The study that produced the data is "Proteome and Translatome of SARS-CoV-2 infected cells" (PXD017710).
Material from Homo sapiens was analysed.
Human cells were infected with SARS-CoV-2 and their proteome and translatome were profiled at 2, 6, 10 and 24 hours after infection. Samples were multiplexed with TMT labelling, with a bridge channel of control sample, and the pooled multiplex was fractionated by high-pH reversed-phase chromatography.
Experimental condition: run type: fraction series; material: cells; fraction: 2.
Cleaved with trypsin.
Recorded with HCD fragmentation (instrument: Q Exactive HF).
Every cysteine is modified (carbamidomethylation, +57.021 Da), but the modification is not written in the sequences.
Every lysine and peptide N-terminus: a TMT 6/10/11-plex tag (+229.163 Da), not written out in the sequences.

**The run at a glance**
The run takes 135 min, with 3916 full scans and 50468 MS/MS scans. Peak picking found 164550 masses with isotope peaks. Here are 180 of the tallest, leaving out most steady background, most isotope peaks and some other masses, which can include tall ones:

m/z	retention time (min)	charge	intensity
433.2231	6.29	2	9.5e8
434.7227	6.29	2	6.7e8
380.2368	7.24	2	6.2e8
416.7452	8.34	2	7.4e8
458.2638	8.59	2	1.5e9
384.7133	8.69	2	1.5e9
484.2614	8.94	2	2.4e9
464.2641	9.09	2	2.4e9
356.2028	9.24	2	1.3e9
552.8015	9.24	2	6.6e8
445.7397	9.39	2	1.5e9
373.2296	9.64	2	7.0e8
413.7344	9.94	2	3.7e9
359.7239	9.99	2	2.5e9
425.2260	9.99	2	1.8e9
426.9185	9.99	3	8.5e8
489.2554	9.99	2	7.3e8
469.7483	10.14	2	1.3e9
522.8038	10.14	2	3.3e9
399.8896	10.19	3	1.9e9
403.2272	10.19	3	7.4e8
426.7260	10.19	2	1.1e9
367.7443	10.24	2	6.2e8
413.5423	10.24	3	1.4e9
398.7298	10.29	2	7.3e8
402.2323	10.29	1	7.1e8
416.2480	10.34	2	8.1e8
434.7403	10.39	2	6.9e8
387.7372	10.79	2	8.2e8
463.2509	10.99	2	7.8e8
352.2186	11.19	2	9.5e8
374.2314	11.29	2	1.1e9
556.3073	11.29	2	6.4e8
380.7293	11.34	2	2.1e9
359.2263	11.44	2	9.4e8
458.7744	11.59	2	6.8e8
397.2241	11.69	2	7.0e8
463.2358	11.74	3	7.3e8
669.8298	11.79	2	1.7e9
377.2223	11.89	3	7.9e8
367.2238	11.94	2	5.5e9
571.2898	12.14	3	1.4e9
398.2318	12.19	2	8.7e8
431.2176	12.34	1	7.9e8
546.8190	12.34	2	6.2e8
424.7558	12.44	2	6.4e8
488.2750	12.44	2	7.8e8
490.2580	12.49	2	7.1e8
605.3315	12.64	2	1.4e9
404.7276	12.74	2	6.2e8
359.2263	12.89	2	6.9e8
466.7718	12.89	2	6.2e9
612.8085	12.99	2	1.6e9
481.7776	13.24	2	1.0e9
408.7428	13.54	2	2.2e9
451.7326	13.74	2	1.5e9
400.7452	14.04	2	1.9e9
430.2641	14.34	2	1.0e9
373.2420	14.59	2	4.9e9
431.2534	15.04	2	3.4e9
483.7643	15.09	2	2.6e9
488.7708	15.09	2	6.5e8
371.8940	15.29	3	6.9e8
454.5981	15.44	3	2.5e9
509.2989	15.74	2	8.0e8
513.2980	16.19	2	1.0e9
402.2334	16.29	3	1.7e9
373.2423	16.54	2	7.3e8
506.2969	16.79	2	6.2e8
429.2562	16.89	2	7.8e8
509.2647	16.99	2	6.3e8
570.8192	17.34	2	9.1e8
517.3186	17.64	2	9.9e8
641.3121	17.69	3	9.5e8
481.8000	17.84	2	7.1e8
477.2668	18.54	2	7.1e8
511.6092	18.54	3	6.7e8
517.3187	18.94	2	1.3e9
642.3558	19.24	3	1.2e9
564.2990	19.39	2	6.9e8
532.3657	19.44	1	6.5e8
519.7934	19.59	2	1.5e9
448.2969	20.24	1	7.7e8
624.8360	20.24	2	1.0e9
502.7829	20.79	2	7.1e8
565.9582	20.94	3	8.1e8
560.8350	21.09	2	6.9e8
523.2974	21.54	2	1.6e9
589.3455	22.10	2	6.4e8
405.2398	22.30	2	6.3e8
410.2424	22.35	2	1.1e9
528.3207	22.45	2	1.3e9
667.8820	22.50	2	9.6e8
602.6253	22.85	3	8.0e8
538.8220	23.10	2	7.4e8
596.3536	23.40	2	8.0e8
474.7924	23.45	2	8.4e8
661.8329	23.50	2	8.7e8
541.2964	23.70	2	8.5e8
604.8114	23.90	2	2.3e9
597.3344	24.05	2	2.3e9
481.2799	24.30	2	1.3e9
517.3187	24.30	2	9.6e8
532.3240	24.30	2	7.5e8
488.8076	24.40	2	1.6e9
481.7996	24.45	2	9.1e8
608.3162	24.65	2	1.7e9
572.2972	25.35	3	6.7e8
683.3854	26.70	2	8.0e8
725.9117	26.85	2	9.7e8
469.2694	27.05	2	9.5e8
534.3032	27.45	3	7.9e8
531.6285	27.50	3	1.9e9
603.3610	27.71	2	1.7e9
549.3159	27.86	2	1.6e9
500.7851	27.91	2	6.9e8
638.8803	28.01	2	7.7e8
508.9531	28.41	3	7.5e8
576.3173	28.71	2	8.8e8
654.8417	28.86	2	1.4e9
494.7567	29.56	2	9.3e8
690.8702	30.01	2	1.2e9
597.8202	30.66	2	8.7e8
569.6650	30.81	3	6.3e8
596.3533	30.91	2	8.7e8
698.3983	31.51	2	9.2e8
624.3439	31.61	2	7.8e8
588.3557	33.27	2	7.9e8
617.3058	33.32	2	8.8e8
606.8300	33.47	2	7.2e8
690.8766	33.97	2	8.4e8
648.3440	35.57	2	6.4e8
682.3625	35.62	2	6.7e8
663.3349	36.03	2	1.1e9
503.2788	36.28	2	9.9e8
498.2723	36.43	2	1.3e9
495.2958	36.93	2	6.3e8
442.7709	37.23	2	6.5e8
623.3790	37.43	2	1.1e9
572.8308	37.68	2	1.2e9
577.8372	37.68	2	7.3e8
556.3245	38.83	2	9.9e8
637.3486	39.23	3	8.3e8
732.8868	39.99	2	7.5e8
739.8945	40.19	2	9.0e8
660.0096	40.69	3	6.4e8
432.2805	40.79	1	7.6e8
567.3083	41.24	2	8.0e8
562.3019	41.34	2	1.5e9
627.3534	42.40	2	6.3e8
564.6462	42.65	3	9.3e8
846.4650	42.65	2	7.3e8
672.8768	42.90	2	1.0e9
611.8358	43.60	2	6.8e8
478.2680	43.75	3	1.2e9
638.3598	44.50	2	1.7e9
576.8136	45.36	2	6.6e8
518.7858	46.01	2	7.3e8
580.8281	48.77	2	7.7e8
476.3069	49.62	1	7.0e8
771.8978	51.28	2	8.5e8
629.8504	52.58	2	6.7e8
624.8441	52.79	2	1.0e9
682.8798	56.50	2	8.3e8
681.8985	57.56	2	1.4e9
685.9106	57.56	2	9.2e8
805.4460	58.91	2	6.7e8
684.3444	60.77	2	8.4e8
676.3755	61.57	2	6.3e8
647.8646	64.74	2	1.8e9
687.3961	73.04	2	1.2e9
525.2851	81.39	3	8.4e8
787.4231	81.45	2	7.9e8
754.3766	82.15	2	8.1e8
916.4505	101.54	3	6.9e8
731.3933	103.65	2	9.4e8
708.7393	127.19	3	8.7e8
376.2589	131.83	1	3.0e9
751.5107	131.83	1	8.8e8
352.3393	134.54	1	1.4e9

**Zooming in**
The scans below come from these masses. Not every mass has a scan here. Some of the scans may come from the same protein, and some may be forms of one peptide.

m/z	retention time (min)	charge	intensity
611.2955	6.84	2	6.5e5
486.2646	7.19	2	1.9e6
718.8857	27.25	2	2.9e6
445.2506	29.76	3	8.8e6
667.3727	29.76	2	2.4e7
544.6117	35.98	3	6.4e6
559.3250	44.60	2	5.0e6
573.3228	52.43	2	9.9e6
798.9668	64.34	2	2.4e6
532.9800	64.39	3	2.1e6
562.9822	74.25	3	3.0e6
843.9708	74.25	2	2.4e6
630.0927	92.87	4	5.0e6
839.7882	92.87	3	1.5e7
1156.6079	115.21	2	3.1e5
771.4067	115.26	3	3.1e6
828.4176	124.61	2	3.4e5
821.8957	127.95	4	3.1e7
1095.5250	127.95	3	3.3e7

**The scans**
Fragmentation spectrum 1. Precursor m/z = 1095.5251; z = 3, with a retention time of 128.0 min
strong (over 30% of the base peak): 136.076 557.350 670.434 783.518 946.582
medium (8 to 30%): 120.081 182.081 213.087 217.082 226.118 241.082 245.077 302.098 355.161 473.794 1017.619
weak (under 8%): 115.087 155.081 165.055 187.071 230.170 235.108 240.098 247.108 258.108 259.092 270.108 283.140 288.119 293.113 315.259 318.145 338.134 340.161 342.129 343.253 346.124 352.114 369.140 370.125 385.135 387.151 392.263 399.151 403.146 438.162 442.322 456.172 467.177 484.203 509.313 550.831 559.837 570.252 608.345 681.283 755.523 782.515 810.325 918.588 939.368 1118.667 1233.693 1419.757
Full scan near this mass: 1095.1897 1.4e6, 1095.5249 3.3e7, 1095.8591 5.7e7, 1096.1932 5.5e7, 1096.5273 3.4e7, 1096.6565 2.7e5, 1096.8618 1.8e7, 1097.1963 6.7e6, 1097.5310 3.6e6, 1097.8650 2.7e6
Explained peaks:
| m/z | ion |
|---|---|
| 182.081 | y1 +Y |
| 343.253 | b1 +I |
| 442.322 | b2 +V |
| 557.350 | b3 +D |
| 670.434 | b4 +I |
| 783.518 | b5 +L |
| 946.582 | b6 +Y |
| 1017.619 | b7 +A |
| 1118.667 | b8 +T |
| 1233.693 | b9 +D |
| 1419.757 | b11 +EG |
| 293.113 | y2-H2O |
| 315.259 | a1 |
| 755.523 | a5 |
| 918.588 | a6 |
| 155.081 | int(GP) |
| 187.071 | int(EG) |
| 213.087 | int(PD) |
| 217.082 | int(TD) |
| 226.118 | int(PQ) |
| 235.108 | int(YA) |
| 240.098 | int(QE-H2O) |
| 241.082 | int(EE-H2O) |
| 245.077 | int(DE) |
| 258.108 | int(QE) |
| 259.092 | int(EE) |
| 270.108 | int(ATD-H2O) |
| 283.140 | int(GPQ) |
| 288.119 | int(ATD) |
| 302.098 | int(DEG) |
| 340.161 | int(GGPQ) |
| 342.129 | int(PDE) |
| 346.124 | int(TDE) |
| 355.161 | int(PQE) |
| 369.140 | int(QEE-H2O) |
| 387.151 | int(QEE) |
| 399.151 | int(PDEG) |
| 403.146 | int(TDEG) |
| 456.172 | int(PDEGG) |
| 484.203 | int(PQEE) |
| 120.081 | imm F |
| 136.076 | imm Y |
| 230.170 | whole tag |
Call: IVDILYATDEGFVIPDEGGPQEEQEEY
Estimated confidence: 90%
Source protein: Microtubule-associated protein RP/EB family member 1 (MAPRE1, Q15691)

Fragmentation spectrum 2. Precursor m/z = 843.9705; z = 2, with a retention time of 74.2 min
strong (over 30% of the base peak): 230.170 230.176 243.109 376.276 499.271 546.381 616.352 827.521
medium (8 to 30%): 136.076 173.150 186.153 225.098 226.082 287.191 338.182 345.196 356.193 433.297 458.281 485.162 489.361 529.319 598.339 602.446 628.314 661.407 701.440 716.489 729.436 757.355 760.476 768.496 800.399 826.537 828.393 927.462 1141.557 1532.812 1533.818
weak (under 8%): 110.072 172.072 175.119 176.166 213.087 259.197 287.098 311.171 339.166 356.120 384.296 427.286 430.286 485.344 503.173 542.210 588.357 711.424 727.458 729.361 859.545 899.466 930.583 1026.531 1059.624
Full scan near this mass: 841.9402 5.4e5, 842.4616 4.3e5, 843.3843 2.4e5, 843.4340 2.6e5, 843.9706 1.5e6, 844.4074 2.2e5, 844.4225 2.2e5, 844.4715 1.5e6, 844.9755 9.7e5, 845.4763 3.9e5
Explained peaks:
| m/z | ion |
|---|---|
| 376.276 | y1 +K |
| 433.297 | y2 +G |
| 546.381 | y3 +L |
| 661.407 | y4 +D |
| 760.476 | y5 +V |
| 859.545 | y6 +V |
| 930.583 | y7 +A |
| 1059.624 | y8 +E |
| 287.191 | b1 +G |
| 499.271 | b3 +PD |
| 628.314 | b4 +E |
| 757.355 | b5 +E |
| 828.393 | b6 +A |
| 927.462 | b7 +V |
| 1026.531 | b8 +V |
| 1141.557 | b9 +D |
| 259.197 | a1 |
| 729.361 | a5 |
| 800.399 | a6 |
| 899.466 | a7 |
| 542.210 | int(PDEEA) |
| 230.170 | whole tag |
Call: GPDEEAVVDLGK
Estimated confidence: 99%
Source protein: Sodium bicarbonate cotransporter 3 (SLC4A7, Q9Y6M7)

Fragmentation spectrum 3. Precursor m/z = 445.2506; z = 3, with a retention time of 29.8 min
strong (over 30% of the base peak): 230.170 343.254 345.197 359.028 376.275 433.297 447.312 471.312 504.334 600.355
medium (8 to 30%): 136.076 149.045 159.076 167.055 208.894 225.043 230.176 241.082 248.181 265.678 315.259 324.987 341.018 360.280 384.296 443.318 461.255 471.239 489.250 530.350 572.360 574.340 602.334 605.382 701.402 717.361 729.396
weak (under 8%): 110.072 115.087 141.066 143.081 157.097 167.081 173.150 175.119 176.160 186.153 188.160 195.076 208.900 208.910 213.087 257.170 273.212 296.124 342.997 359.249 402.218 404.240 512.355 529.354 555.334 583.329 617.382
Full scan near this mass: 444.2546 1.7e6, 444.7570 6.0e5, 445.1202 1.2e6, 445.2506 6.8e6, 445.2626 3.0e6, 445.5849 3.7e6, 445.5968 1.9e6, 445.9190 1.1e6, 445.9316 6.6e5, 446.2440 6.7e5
Explained peaks:
| m/z | ion |
|---|---|
| 376.275 | y1 +K |
| 433.297 | y2 +G |
| 530.350 | y3 +P |
| 265.678 | y3++ |
| 617.382 | y4 +S |
| 345.197 | b1 +N[Deamidated] |
| 402.218 | b2 +G |
| 489.250 | b3 +S |
| 602.334 | b4 +L |
| 717.361 | b5 +D |
| 359.249 | y1-NH3 |
| 600.355 | y4-NH3 |
| 471.239 | b3-H2O |
| 461.255 | a3 |
| 574.340 | a4 |
| 230.170 | whole tag |
Call: N[Deamidated]GSLDSPGK
Estimated confidence: 99%
Source protein: Nuclear migration protein nudC (NUDC, Q9Y266)

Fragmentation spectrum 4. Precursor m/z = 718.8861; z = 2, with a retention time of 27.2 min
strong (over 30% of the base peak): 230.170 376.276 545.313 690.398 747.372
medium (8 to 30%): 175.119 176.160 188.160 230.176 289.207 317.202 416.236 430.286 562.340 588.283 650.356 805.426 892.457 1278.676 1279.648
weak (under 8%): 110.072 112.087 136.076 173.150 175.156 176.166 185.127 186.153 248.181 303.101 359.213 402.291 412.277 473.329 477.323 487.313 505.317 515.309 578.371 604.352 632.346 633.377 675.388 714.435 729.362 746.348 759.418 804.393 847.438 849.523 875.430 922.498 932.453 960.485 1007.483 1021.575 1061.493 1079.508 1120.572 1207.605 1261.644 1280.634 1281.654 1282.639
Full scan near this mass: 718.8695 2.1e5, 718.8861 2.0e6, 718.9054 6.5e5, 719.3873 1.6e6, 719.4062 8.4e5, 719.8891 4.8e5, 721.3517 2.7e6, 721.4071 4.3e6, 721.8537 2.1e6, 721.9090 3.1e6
Explained peaks:
| m/z | ion |
|---|---|
| 376.276 | y1 +K |
| 505.317 | y2 +E |
| 562.340 | y3 +G |
| 633.377 | y4 +A |
| 690.398 | y5 +G |
| 805.426 | y6 +N[Deamidated] |
| 892.457 | y7 +S |
| 1007.483 | y8 +D |
| 1120.572 | y9 +L |
| 317.202 | b1 +S |
| 430.286 | b2 +L |
| 545.313 | b3 +D |
| 632.346 | b4 +S |
| 747.372 | b5 +N[Deamidated] |
| 804.393 | b6 +G |
| 875.430 | b7 +A |
| 932.453 | b8 +G |
| 1061.493 | b9 +E |
| 412.277 | b2-H2O |
| 729.362 | b5-H2O |
| 289.207 | a1 |
| 402.291 | a2 |
| 604.352 | a4 |
| 847.438 | a7 |
| 230.170 | whole tag |
Call: SLDSN[Deamidated]GAGEK
Estimated confidence: 99%
Source protein: Bcl-2-like protein 13 (BCL2L13, Q9BXK5)

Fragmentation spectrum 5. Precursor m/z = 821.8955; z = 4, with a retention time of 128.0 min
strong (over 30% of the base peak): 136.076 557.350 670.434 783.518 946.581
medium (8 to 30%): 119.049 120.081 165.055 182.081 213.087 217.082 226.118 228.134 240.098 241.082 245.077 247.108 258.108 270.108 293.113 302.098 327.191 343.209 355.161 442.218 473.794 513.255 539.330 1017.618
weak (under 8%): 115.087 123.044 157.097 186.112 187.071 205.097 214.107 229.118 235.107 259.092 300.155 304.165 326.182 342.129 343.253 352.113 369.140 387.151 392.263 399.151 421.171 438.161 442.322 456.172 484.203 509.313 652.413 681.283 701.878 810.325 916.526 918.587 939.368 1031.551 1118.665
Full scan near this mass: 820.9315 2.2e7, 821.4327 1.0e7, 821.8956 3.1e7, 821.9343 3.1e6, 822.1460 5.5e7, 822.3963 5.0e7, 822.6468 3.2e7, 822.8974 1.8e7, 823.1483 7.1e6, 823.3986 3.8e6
Same neutral mass as scan 1, in a different charge state and at about the same time. The peaks in common include scan 1's b2, b3, b4, b5, b6, b7, b8 and y1.
Explained peaks:
| m/z | ion |
|---|---|
| 182.081 | y1 +Y |
| 343.253 | b1 +I |
| 442.322 | b2 +V |
| 557.350 | b3 +D |
| 670.434 | b4 +I |
| 783.518 | b5 +L |
| 946.581 | b6 +Y |
| 1017.618 | b7 +A |
| 1118.665 | b8 +T |
| 293.113 | y2-H2O |
| 918.587 | a6 |
| 187.071 | int(EG) |
| 205.097 | int(GF) |
| 213.087 | int(PD) |
| 217.082 | int(TD) |
| 226.118 | int(PQ) |
| 229.118 | int(DI) |
| 235.107 | int(YA) |
| 240.098 | int(QE-H2O) |
| 241.082 | int(EE-H2O) |
| 245.077 | int(DE) |
| 258.108 | int(QE) |
| 259.092 | int(EE) |
| 302.098 | int(DEG) |
| 304.165 | int(GFV) |
| 342.129 | int(PDE) |
| 355.161 | int(PQE) |
| 369.140 | int(QEE-H2O) |
| 387.151 | int(QEE) |
| 399.151 | int(PDEG) |
| 456.172 | int(PDEGG) |
| 484.203 | int(PQEE) |
| 120.081 | imm F |
| 136.076 | imm Y |
Call: IVDILYATDEGFVIPDEGGPQEEQEEY
Estimated confidence: 90%
Source protein: Microtubule-associated protein RP/EB family member 1 (MAPRE1, Q15691)

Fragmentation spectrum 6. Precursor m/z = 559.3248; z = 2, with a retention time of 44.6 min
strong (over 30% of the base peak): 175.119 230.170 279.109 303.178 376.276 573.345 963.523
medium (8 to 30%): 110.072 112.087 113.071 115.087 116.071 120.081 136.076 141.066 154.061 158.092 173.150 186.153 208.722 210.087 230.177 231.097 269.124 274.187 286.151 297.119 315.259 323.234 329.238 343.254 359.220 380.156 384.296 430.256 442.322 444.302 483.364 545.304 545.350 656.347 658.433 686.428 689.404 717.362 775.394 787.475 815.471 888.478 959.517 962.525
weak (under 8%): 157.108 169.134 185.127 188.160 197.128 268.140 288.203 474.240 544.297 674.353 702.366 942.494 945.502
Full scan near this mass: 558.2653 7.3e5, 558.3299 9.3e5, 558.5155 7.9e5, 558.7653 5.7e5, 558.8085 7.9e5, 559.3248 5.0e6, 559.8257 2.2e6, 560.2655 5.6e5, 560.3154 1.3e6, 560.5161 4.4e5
Explained peaks:
| m/z | ion |
|---|---|
| 175.119 | y1 +R |
| 303.178 | y2 +Q |
| 545.304 | y4 +LE |
| 674.353 | y5 +E |
| 775.394 | y6 +T |
| 343.254 | b1 +L |
| 444.302 | b2 +T |
| 573.345 | b3 +E |
| 686.428 | b4 +L |
| 815.471 | b5 +E |
| 157.108 | y1-H2O |
| 158.092 | y1-NH3 |
| 286.151 | y2-NH3 |
| 315.259 | a1 |
| 545.350 | a3 |
| 658.433 | a4 |
| 787.475 | a5 |
| 112.087 | imm R-NH3 |
| 230.170 | whole tag |
Call: LTELEQR
Estimated confidence: 99%
Source protein: Ankyrin repeat domain-containing protein 17 (ANKRD17, O75179)

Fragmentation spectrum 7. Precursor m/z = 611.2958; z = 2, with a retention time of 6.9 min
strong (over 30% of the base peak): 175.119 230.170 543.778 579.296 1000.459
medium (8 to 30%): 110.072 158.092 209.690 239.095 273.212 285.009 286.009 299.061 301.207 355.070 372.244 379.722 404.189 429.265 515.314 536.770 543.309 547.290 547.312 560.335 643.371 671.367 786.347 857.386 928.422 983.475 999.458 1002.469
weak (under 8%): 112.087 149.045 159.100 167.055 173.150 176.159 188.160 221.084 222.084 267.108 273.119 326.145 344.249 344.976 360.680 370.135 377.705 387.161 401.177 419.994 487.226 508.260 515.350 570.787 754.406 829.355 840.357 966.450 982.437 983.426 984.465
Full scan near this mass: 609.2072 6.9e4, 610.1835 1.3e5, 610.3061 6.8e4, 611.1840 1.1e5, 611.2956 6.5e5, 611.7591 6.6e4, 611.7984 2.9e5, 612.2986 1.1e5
Explained peaks:
| m/z | ion |
|---|---|
| 175.119 | y1 +R |
| 404.189 | y3 +ND |
| 301.207 | b1 +A |
| 372.244 | b2 +A |
| 429.265 | b3 +G |
| 543.309 | b4 +N |
| 671.367 | b5 +Q |
| 158.092 | y1-NH3 |
| 273.119 | y2-NH3 |
| 387.161 | y3-NH3 |
| 487.226 | y4-CH4SO |
| 267.108 | y4-H2O++ |
| 786.347 | y7-CH4SO |
| 857.386 | y8-CH4SO |
| 754.406 | b6-CH4SO |
| 983.475 | b8-CH4SO |
| 273.212 | a1 |
| 344.249 | a2 |
| 515.314 | a4 |
| 643.371 | a5 |
| 579.296 | precursor-CH4SO++ |
| 112.087 | imm R-NH3 |
| 230.170 | whole tag |
Call: AAGNQM[Oxidation]NDR
Estimated confidence: 99%
Source protein: Transport and Golgi organization protein 1 homolog (MIA3, Q5JRA6)

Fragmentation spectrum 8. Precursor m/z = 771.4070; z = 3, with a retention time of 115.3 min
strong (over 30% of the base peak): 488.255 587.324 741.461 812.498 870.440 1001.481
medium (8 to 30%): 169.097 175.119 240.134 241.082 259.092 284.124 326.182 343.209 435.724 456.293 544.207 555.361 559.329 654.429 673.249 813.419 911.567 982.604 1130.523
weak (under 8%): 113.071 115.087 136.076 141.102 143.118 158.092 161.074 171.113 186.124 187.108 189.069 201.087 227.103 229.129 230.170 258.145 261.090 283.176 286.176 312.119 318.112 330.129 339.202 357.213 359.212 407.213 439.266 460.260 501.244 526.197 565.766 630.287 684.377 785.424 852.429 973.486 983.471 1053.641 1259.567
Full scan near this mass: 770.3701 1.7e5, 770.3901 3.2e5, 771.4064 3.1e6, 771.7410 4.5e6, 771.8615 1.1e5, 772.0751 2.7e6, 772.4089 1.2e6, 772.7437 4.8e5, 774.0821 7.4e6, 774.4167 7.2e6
Explained peaks:
| m/z | ion |
|---|---|
| 175.119 | y1 +R |
| 343.209 | y3 +PA |
| 456.293 | y4 +L |
| 555.361 | y5 +V |
| 654.429 | y6 +V |
| 741.461 | y7 +S |
| 812.498 | y8 +A |
| 911.567 | y9 +V |
| 982.604 | y10 +A |
| 1053.641 | y11 +A |
| 359.212 | b1 +E |
| 488.255 | b2 +E |
| 587.324 | b3 +V |
| 684.377 | b4 +P |
| 813.419 | b5 +E |
| 870.440 | b6 +G |
| 1001.481 | b7 +M |
| 1130.523 | b8 +E |
| 1259.567 | b9 +E |
| 158.092 | y1-NH3 |
| 229.129 | y2-NH3 |
| 326.182 | y3-NH3 |
| 439.266 | y4-NH3 |
| 852.429 | b6-H2O |
| 983.471 | b7-H2O |
| 460.260 | a2 |
| 559.329 | a3 |
| 785.424 | a5 |
| 973.486 | a7 |
| 141.102 | int(PA-CO) |
| 143.118 | int(AV-CO) |
| 161.074 | int(GM-CO) |
| 169.097 | int(PA) |
| 171.113 | int(AV) |
| 187.108 | int(SV) |
| 189.069 | int(GM) |
| 201.087 | int(EA) |
| 227.103 | int(PE) |
| 240.134 | int(VAS-H2O) |
| 241.082 | int(EE-H2O) |
| 258.145 | int(VAS) |
| 259.092 | int(EE) |
| 261.090 | int(ME) |
| 284.124 | int(PEG) |
| 286.176 | int(SVV) |
| 312.119 | int(EEA-H2O) |
| 318.112 | int(EGM) |
| 330.129 | int(EEA) |
| 357.213 | int(VASV) |
| 544.207 | int(PEGME) |
| 673.249 | int(PEGMEE) |
| 230.170 | whole tag |
Call: EEVPEGMEEAAVASVVLPAR
Estimated confidence: 99%
Source protein: Bcl-2-like protein 13 (BCL2L13, Q9BXK5)

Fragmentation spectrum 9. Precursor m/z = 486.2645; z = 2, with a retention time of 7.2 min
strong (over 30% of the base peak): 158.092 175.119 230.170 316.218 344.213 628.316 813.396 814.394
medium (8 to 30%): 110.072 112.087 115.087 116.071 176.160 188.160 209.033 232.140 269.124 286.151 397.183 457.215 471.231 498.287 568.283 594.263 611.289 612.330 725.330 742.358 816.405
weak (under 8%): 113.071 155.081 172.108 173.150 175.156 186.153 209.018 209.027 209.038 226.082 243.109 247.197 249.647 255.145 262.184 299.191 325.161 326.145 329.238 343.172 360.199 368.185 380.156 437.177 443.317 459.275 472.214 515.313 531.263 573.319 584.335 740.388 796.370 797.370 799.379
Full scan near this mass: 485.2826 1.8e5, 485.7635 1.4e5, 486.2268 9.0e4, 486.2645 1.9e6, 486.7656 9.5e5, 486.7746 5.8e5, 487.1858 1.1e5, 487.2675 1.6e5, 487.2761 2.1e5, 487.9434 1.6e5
Explained peaks:
| m/z | ion |
|---|---|
| 175.119 | y1 +R |
| 232.140 | y2 +G |
| 360.199 | y3 +Q |
| 531.263 | y5 +GN |
| 628.316 | y6 +P |
| 344.213 | b1 +N |
| 498.287 | b3 +PG |
| 612.330 | b4 +N |
| 740.388 | b5 +Q |
| 158.092 | y1-NH3 |
| 343.172 | y3-NH3 |
| 457.215 | y4-NH3 |
| 611.289 | y6-NH3 |
| 316.218 | a1 |
| 584.335 | a4 |
| 155.081 | int(PG) |
| 243.109 | int(NQ) |
| 269.124 | int(PGN) |
| 397.183 | int(PGNQ) |
| 112.087 | imm R-NH3 |
| 230.170 | whole tag |
Call: NPGNQGR
Estimated confidence: 99%
Source protein: Transport and Golgi organization protein 1 homolog (MIA3, Q5JRA6)

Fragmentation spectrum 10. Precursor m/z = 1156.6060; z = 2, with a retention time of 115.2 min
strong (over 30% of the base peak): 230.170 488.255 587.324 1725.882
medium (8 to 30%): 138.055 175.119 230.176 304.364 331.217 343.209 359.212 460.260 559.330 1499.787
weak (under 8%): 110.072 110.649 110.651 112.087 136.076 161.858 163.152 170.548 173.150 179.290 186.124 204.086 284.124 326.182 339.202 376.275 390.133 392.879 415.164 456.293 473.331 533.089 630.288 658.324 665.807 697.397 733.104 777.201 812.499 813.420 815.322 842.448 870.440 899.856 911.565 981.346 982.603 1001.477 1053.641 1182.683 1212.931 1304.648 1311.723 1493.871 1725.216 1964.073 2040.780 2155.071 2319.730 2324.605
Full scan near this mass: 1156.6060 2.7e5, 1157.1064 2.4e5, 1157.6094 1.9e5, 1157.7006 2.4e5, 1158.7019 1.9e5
The same neutral mass as scan 8, in a different charge state and at about the same time. The peaks in common include scan 8's b7, y1, y3, y4, y8, y9, y10 and y11.
Explained peaks:
| m/z | ion |
|---|---|
| 175.119 | y1 +R |
| 343.209 | y3 +PA |
| 456.293 | y4 +L |
| 812.499 | y8 |
| 911.565 | y9 +V |
| 982.603 | y10 +A |
| 1053.641 | y11 +A |
| 1182.683 | y12 +E |
| 1311.723 | y13 +E |
| 1499.787 | y15 +GM |
| 1725.882 | y17 +PE |
| 359.212 | b1 +E |
| 488.255 | b2 +E |
| 587.324 | b3 +V |
| 813.420 | b5 +PE |
| 870.440 | b6 +G |
| 1001.477 | b7 +M |
| 326.182 | y3-NH3 |
| 331.217 | a1 |
| 460.260 | a2 |
| 559.330 | a3 |
| 842.448 | a6 |
| 284.124 | int(PEG) |
| 390.133 | int(MEE) |
| 415.164 | int(PEGM) |
| 112.087 | imm R-NH3 |
| 230.170 | whole tag |
Call: EEVPEGMEEAAVASVVLPAR
Estimated confidence: 99%
Source protein: Bcl-2-like protein 13 (BCL2L13, Q9BXK5)

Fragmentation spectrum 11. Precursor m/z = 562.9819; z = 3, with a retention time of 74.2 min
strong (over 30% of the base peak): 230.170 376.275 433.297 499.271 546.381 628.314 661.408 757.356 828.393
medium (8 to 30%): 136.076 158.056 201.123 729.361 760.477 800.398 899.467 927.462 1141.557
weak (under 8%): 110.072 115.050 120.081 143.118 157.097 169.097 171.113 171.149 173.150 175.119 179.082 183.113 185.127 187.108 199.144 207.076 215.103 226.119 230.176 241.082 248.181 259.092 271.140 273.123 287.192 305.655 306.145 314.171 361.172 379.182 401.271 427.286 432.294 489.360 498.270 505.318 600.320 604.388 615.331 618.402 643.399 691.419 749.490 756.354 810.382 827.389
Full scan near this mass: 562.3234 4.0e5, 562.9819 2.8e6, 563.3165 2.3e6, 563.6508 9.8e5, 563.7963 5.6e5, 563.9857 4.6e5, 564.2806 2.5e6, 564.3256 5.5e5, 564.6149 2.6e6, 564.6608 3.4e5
Same neutral mass as scan 2, at another charge and at about the same time. Shared peaks include that scan's b6, b7, b9, y1, y2, y3, y4 and y5.
Explained peaks:
| m/z | ion |
|---|---|
| 376.275 | y1 +K |
| 433.297 | y2 +G |
| 546.381 | y3 +L |
| 661.408 | y4 +D |
| 760.477 | y5 +V |
| 287.192 | b1 +G |
| 499.271 | b3 +PD |
| 628.314 | b4 +E |
| 757.356 | b5 +E |
| 828.393 | b6 +A |
| 927.462 | b7 +V |
| 1141.557 | b9 +VD |
| 643.399 | y4-H2O |
| 810.382 | b6-H2O |
| 600.320 | a4 |
| 729.361 | a5 |
| 800.398 | a6 |
| 899.467 | a7 |
| 143.118 | int(AV-CO) |
| 171.113 | int(AV) |
| 171.149 | int(VV-CO) |
| 187.108 | int(VD-CO) |
| 199.144 | int(VV) |
| 215.103 | int(VD) |
| 241.082 | int(EE-H2O) |
| 259.092 | int(EE) |
| 314.171 | int(VVD) |
| 230.170 | whole tag |
Call: GPDEEAVVDLGK
Estimated confidence: 99%
Source protein: Sodium bicarbonate cotransporter 3 (SLC4A7, Q9Y6M7)

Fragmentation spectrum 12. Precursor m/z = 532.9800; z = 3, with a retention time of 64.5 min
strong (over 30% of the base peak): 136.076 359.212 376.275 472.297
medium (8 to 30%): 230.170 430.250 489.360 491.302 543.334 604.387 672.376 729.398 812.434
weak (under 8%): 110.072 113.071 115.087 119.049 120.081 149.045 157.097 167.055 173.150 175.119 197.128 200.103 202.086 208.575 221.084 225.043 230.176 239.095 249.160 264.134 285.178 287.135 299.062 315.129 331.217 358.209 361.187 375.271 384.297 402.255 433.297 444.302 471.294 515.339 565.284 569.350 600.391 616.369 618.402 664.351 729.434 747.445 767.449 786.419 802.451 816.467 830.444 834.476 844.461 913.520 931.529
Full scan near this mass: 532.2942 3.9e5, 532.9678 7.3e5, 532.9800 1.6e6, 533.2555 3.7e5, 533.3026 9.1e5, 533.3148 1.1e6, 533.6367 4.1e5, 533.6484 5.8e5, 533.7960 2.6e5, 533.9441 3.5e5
Explained peaks:
| m/z | ion |
|---|---|
| 376.275 | y1 +K |
| 489.360 | y2 +I |
| 618.402 | y3 +E |
| 747.445 | y4 +E |
| 834.476 | y5 +S |
| 931.529 | y6 +P |
| 359.212 | b1 +E |
| 472.297 | b2 +L |
| 569.350 | b3 +P |
| 600.391 | y3-H2O |
| 729.434 | y4-H2O |
| 816.467 | y5-H2O |
| 913.520 | y6-H2O |
| 331.217 | a1 |
| 444.302 | a2 |
| 230.170 | whole tag |
Call: ELPPPSEEIK
Estimated confidence: 99%
Source protein: THO complex subunit 1 (THOC1, Q96FV9)
Looks chimeric with: EAIEGTYIDK, charge 3, m/z 532.97; its peaks: b2 430.250, y2 491.302, b3 543.334, y3 604.387, b4 672.376, b5 729.398, y4 767.449, b6 830.444

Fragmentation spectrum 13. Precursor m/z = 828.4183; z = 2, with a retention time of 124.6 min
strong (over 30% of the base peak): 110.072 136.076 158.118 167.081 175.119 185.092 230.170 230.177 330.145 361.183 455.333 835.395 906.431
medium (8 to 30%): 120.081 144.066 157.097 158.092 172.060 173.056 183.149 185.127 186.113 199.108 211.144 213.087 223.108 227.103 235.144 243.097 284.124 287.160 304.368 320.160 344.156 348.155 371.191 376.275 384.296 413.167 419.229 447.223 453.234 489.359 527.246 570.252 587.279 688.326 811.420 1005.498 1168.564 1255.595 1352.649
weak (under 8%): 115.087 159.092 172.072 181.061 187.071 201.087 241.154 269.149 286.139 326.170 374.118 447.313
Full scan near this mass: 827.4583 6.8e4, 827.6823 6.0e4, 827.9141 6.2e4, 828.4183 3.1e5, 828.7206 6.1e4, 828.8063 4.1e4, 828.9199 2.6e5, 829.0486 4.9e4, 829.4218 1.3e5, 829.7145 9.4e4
Explained peaks: nothing assigned
Call: no peptide assigned

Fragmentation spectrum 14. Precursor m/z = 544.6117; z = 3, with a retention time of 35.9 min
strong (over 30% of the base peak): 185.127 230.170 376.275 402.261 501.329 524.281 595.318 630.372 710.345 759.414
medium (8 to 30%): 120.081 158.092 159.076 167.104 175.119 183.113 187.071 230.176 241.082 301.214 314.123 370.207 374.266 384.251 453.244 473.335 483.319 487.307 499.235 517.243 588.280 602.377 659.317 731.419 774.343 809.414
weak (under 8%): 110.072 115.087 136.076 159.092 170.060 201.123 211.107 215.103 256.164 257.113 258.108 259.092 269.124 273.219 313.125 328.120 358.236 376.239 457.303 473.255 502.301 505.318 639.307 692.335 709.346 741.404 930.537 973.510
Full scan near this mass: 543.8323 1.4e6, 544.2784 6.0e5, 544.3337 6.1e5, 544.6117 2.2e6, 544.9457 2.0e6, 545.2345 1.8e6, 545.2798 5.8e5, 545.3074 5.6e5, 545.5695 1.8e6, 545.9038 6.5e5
Explained peaks: nothing assigned
Call: unknown

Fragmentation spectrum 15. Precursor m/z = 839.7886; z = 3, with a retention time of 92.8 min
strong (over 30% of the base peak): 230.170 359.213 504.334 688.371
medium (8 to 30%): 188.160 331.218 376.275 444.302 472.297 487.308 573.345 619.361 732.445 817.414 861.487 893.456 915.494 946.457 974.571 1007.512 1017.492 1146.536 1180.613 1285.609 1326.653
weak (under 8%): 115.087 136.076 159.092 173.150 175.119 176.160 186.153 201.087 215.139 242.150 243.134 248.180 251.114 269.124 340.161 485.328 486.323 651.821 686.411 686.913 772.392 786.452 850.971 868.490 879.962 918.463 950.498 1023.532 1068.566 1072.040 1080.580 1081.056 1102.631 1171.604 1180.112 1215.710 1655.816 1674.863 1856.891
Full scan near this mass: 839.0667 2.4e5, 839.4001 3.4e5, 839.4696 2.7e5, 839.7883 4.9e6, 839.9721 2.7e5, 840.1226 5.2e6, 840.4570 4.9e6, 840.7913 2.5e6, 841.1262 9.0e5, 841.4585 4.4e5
Explained peaks:
| m/z | ion |
|---|---|
| 376.275 | y1 +K |
| 504.334 | y2 +Q |
| 619.361 | y3 +D |
| 732.445 | y4 +I |
| 861.487 | y5 +E |
| 974.571 | y6 +L |
| 1102.631 | y7 +Q |
| 1215.710 | y8 +L |
| 686.411 | y9++ +R |
| 786.452 | y11++ +AE |
| 850.971 | y12++ +E |
| 915.494 | y13++ +E |
| 1023.532 | y15++ +TD |
| 359.213 | b1 +E |
| 472.297 | b2 +L |
| 573.345 | b3 +T |
| 688.371 | b4 +D |
| 817.414 | b5 +E |
| 946.457 | b6 +E |
| 1017.492 | b7 +A |
| 1146.536 | b8 +E |
| 651.821 | b9++ +R |
| 772.392 | b11++ +LQ |
| 893.456 | b13++ +LE |
| 1007.512 | b15++ +ID |
| 486.323 | y2-H2O |
| 487.308 | y2-NH3 |
| 1285.609 | b9-NH3 |
| 331.218 | a1 |
| 444.302 | a2 |
| 918.463 | a6 |
| 201.087 | int(EA) |
| 215.139 | int(LT) |
| 242.150 | int(LQ) |
| 243.134 | int(LE) |
| 230.170 | whole tag |
| 686.913 | y9++ isotope |
Call: ELTDEEAERLQLEIDQK
Estimated confidence: 99%
Source protein: Nuclear migration protein nudC (NUDC, Q9Y266)

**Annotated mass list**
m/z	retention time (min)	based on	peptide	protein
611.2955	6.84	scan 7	AAGNQM[Oxidation]NDR	MIA3
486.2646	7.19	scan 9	NPGNQGR	MIA3
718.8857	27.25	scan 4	SLDSN[Deamidated]GAGEK	BCL2L13
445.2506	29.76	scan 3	N[Deamidated]GSLDSPGK	NUDC
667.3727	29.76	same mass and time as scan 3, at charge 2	N[Deamidated]GSLDSPGK	NUDC
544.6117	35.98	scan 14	no label	-
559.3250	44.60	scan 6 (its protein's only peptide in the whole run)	LTELEQR	ANKRD17 (rests on one peptide)
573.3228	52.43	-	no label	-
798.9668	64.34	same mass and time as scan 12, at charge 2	ELPPPSEEIK	THOC1
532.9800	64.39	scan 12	ELPPPSEEIK	THOC1
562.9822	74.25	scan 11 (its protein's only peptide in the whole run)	GPDEEAVVDLGK	SLC4A7 (rests on one peptide)
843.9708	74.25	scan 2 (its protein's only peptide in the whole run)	GPDEEAVVDLGK	SLC4A7 (rests on one peptide)
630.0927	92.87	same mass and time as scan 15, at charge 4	ELTDEEAERLQLEIDQK	NUDC
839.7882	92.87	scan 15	ELTDEEAERLQLEIDQK	NUDC
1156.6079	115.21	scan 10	EEVPEGMEEAAVASVVLPAR	BCL2L13
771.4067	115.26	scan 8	EEVPEGMEEAAVASVVLPAR	BCL2L13
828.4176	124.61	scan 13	no label	-
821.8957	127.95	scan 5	IVDILYATDEGFVIPDEGGPQEEQEEY	MAPRE1
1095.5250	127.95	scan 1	IVDILYATDEGFVIPDEGGPQEEQEEY	MAPRE1

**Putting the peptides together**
- Scans 3 and 15: 2 peptides of Nuclear migration protein nudC (NUDC, Q9Y266). These scans cover residues 106-122 and 134-142 of its 331 residues.
- Scans 4, 8 and 10: 2 peptides of Bcl-2-like protein 13 (BCL2L13, Q9BXK5). These scans cover residues 288-297 and 313-332 of its 485 residues.
- Scans 7 and 9: 2 peptides of Transport and Golgi organization protein 1 homolog (MIA3, Q5JRA6). These scans cover residues 562-570 and 746-752 of its 1907 residues.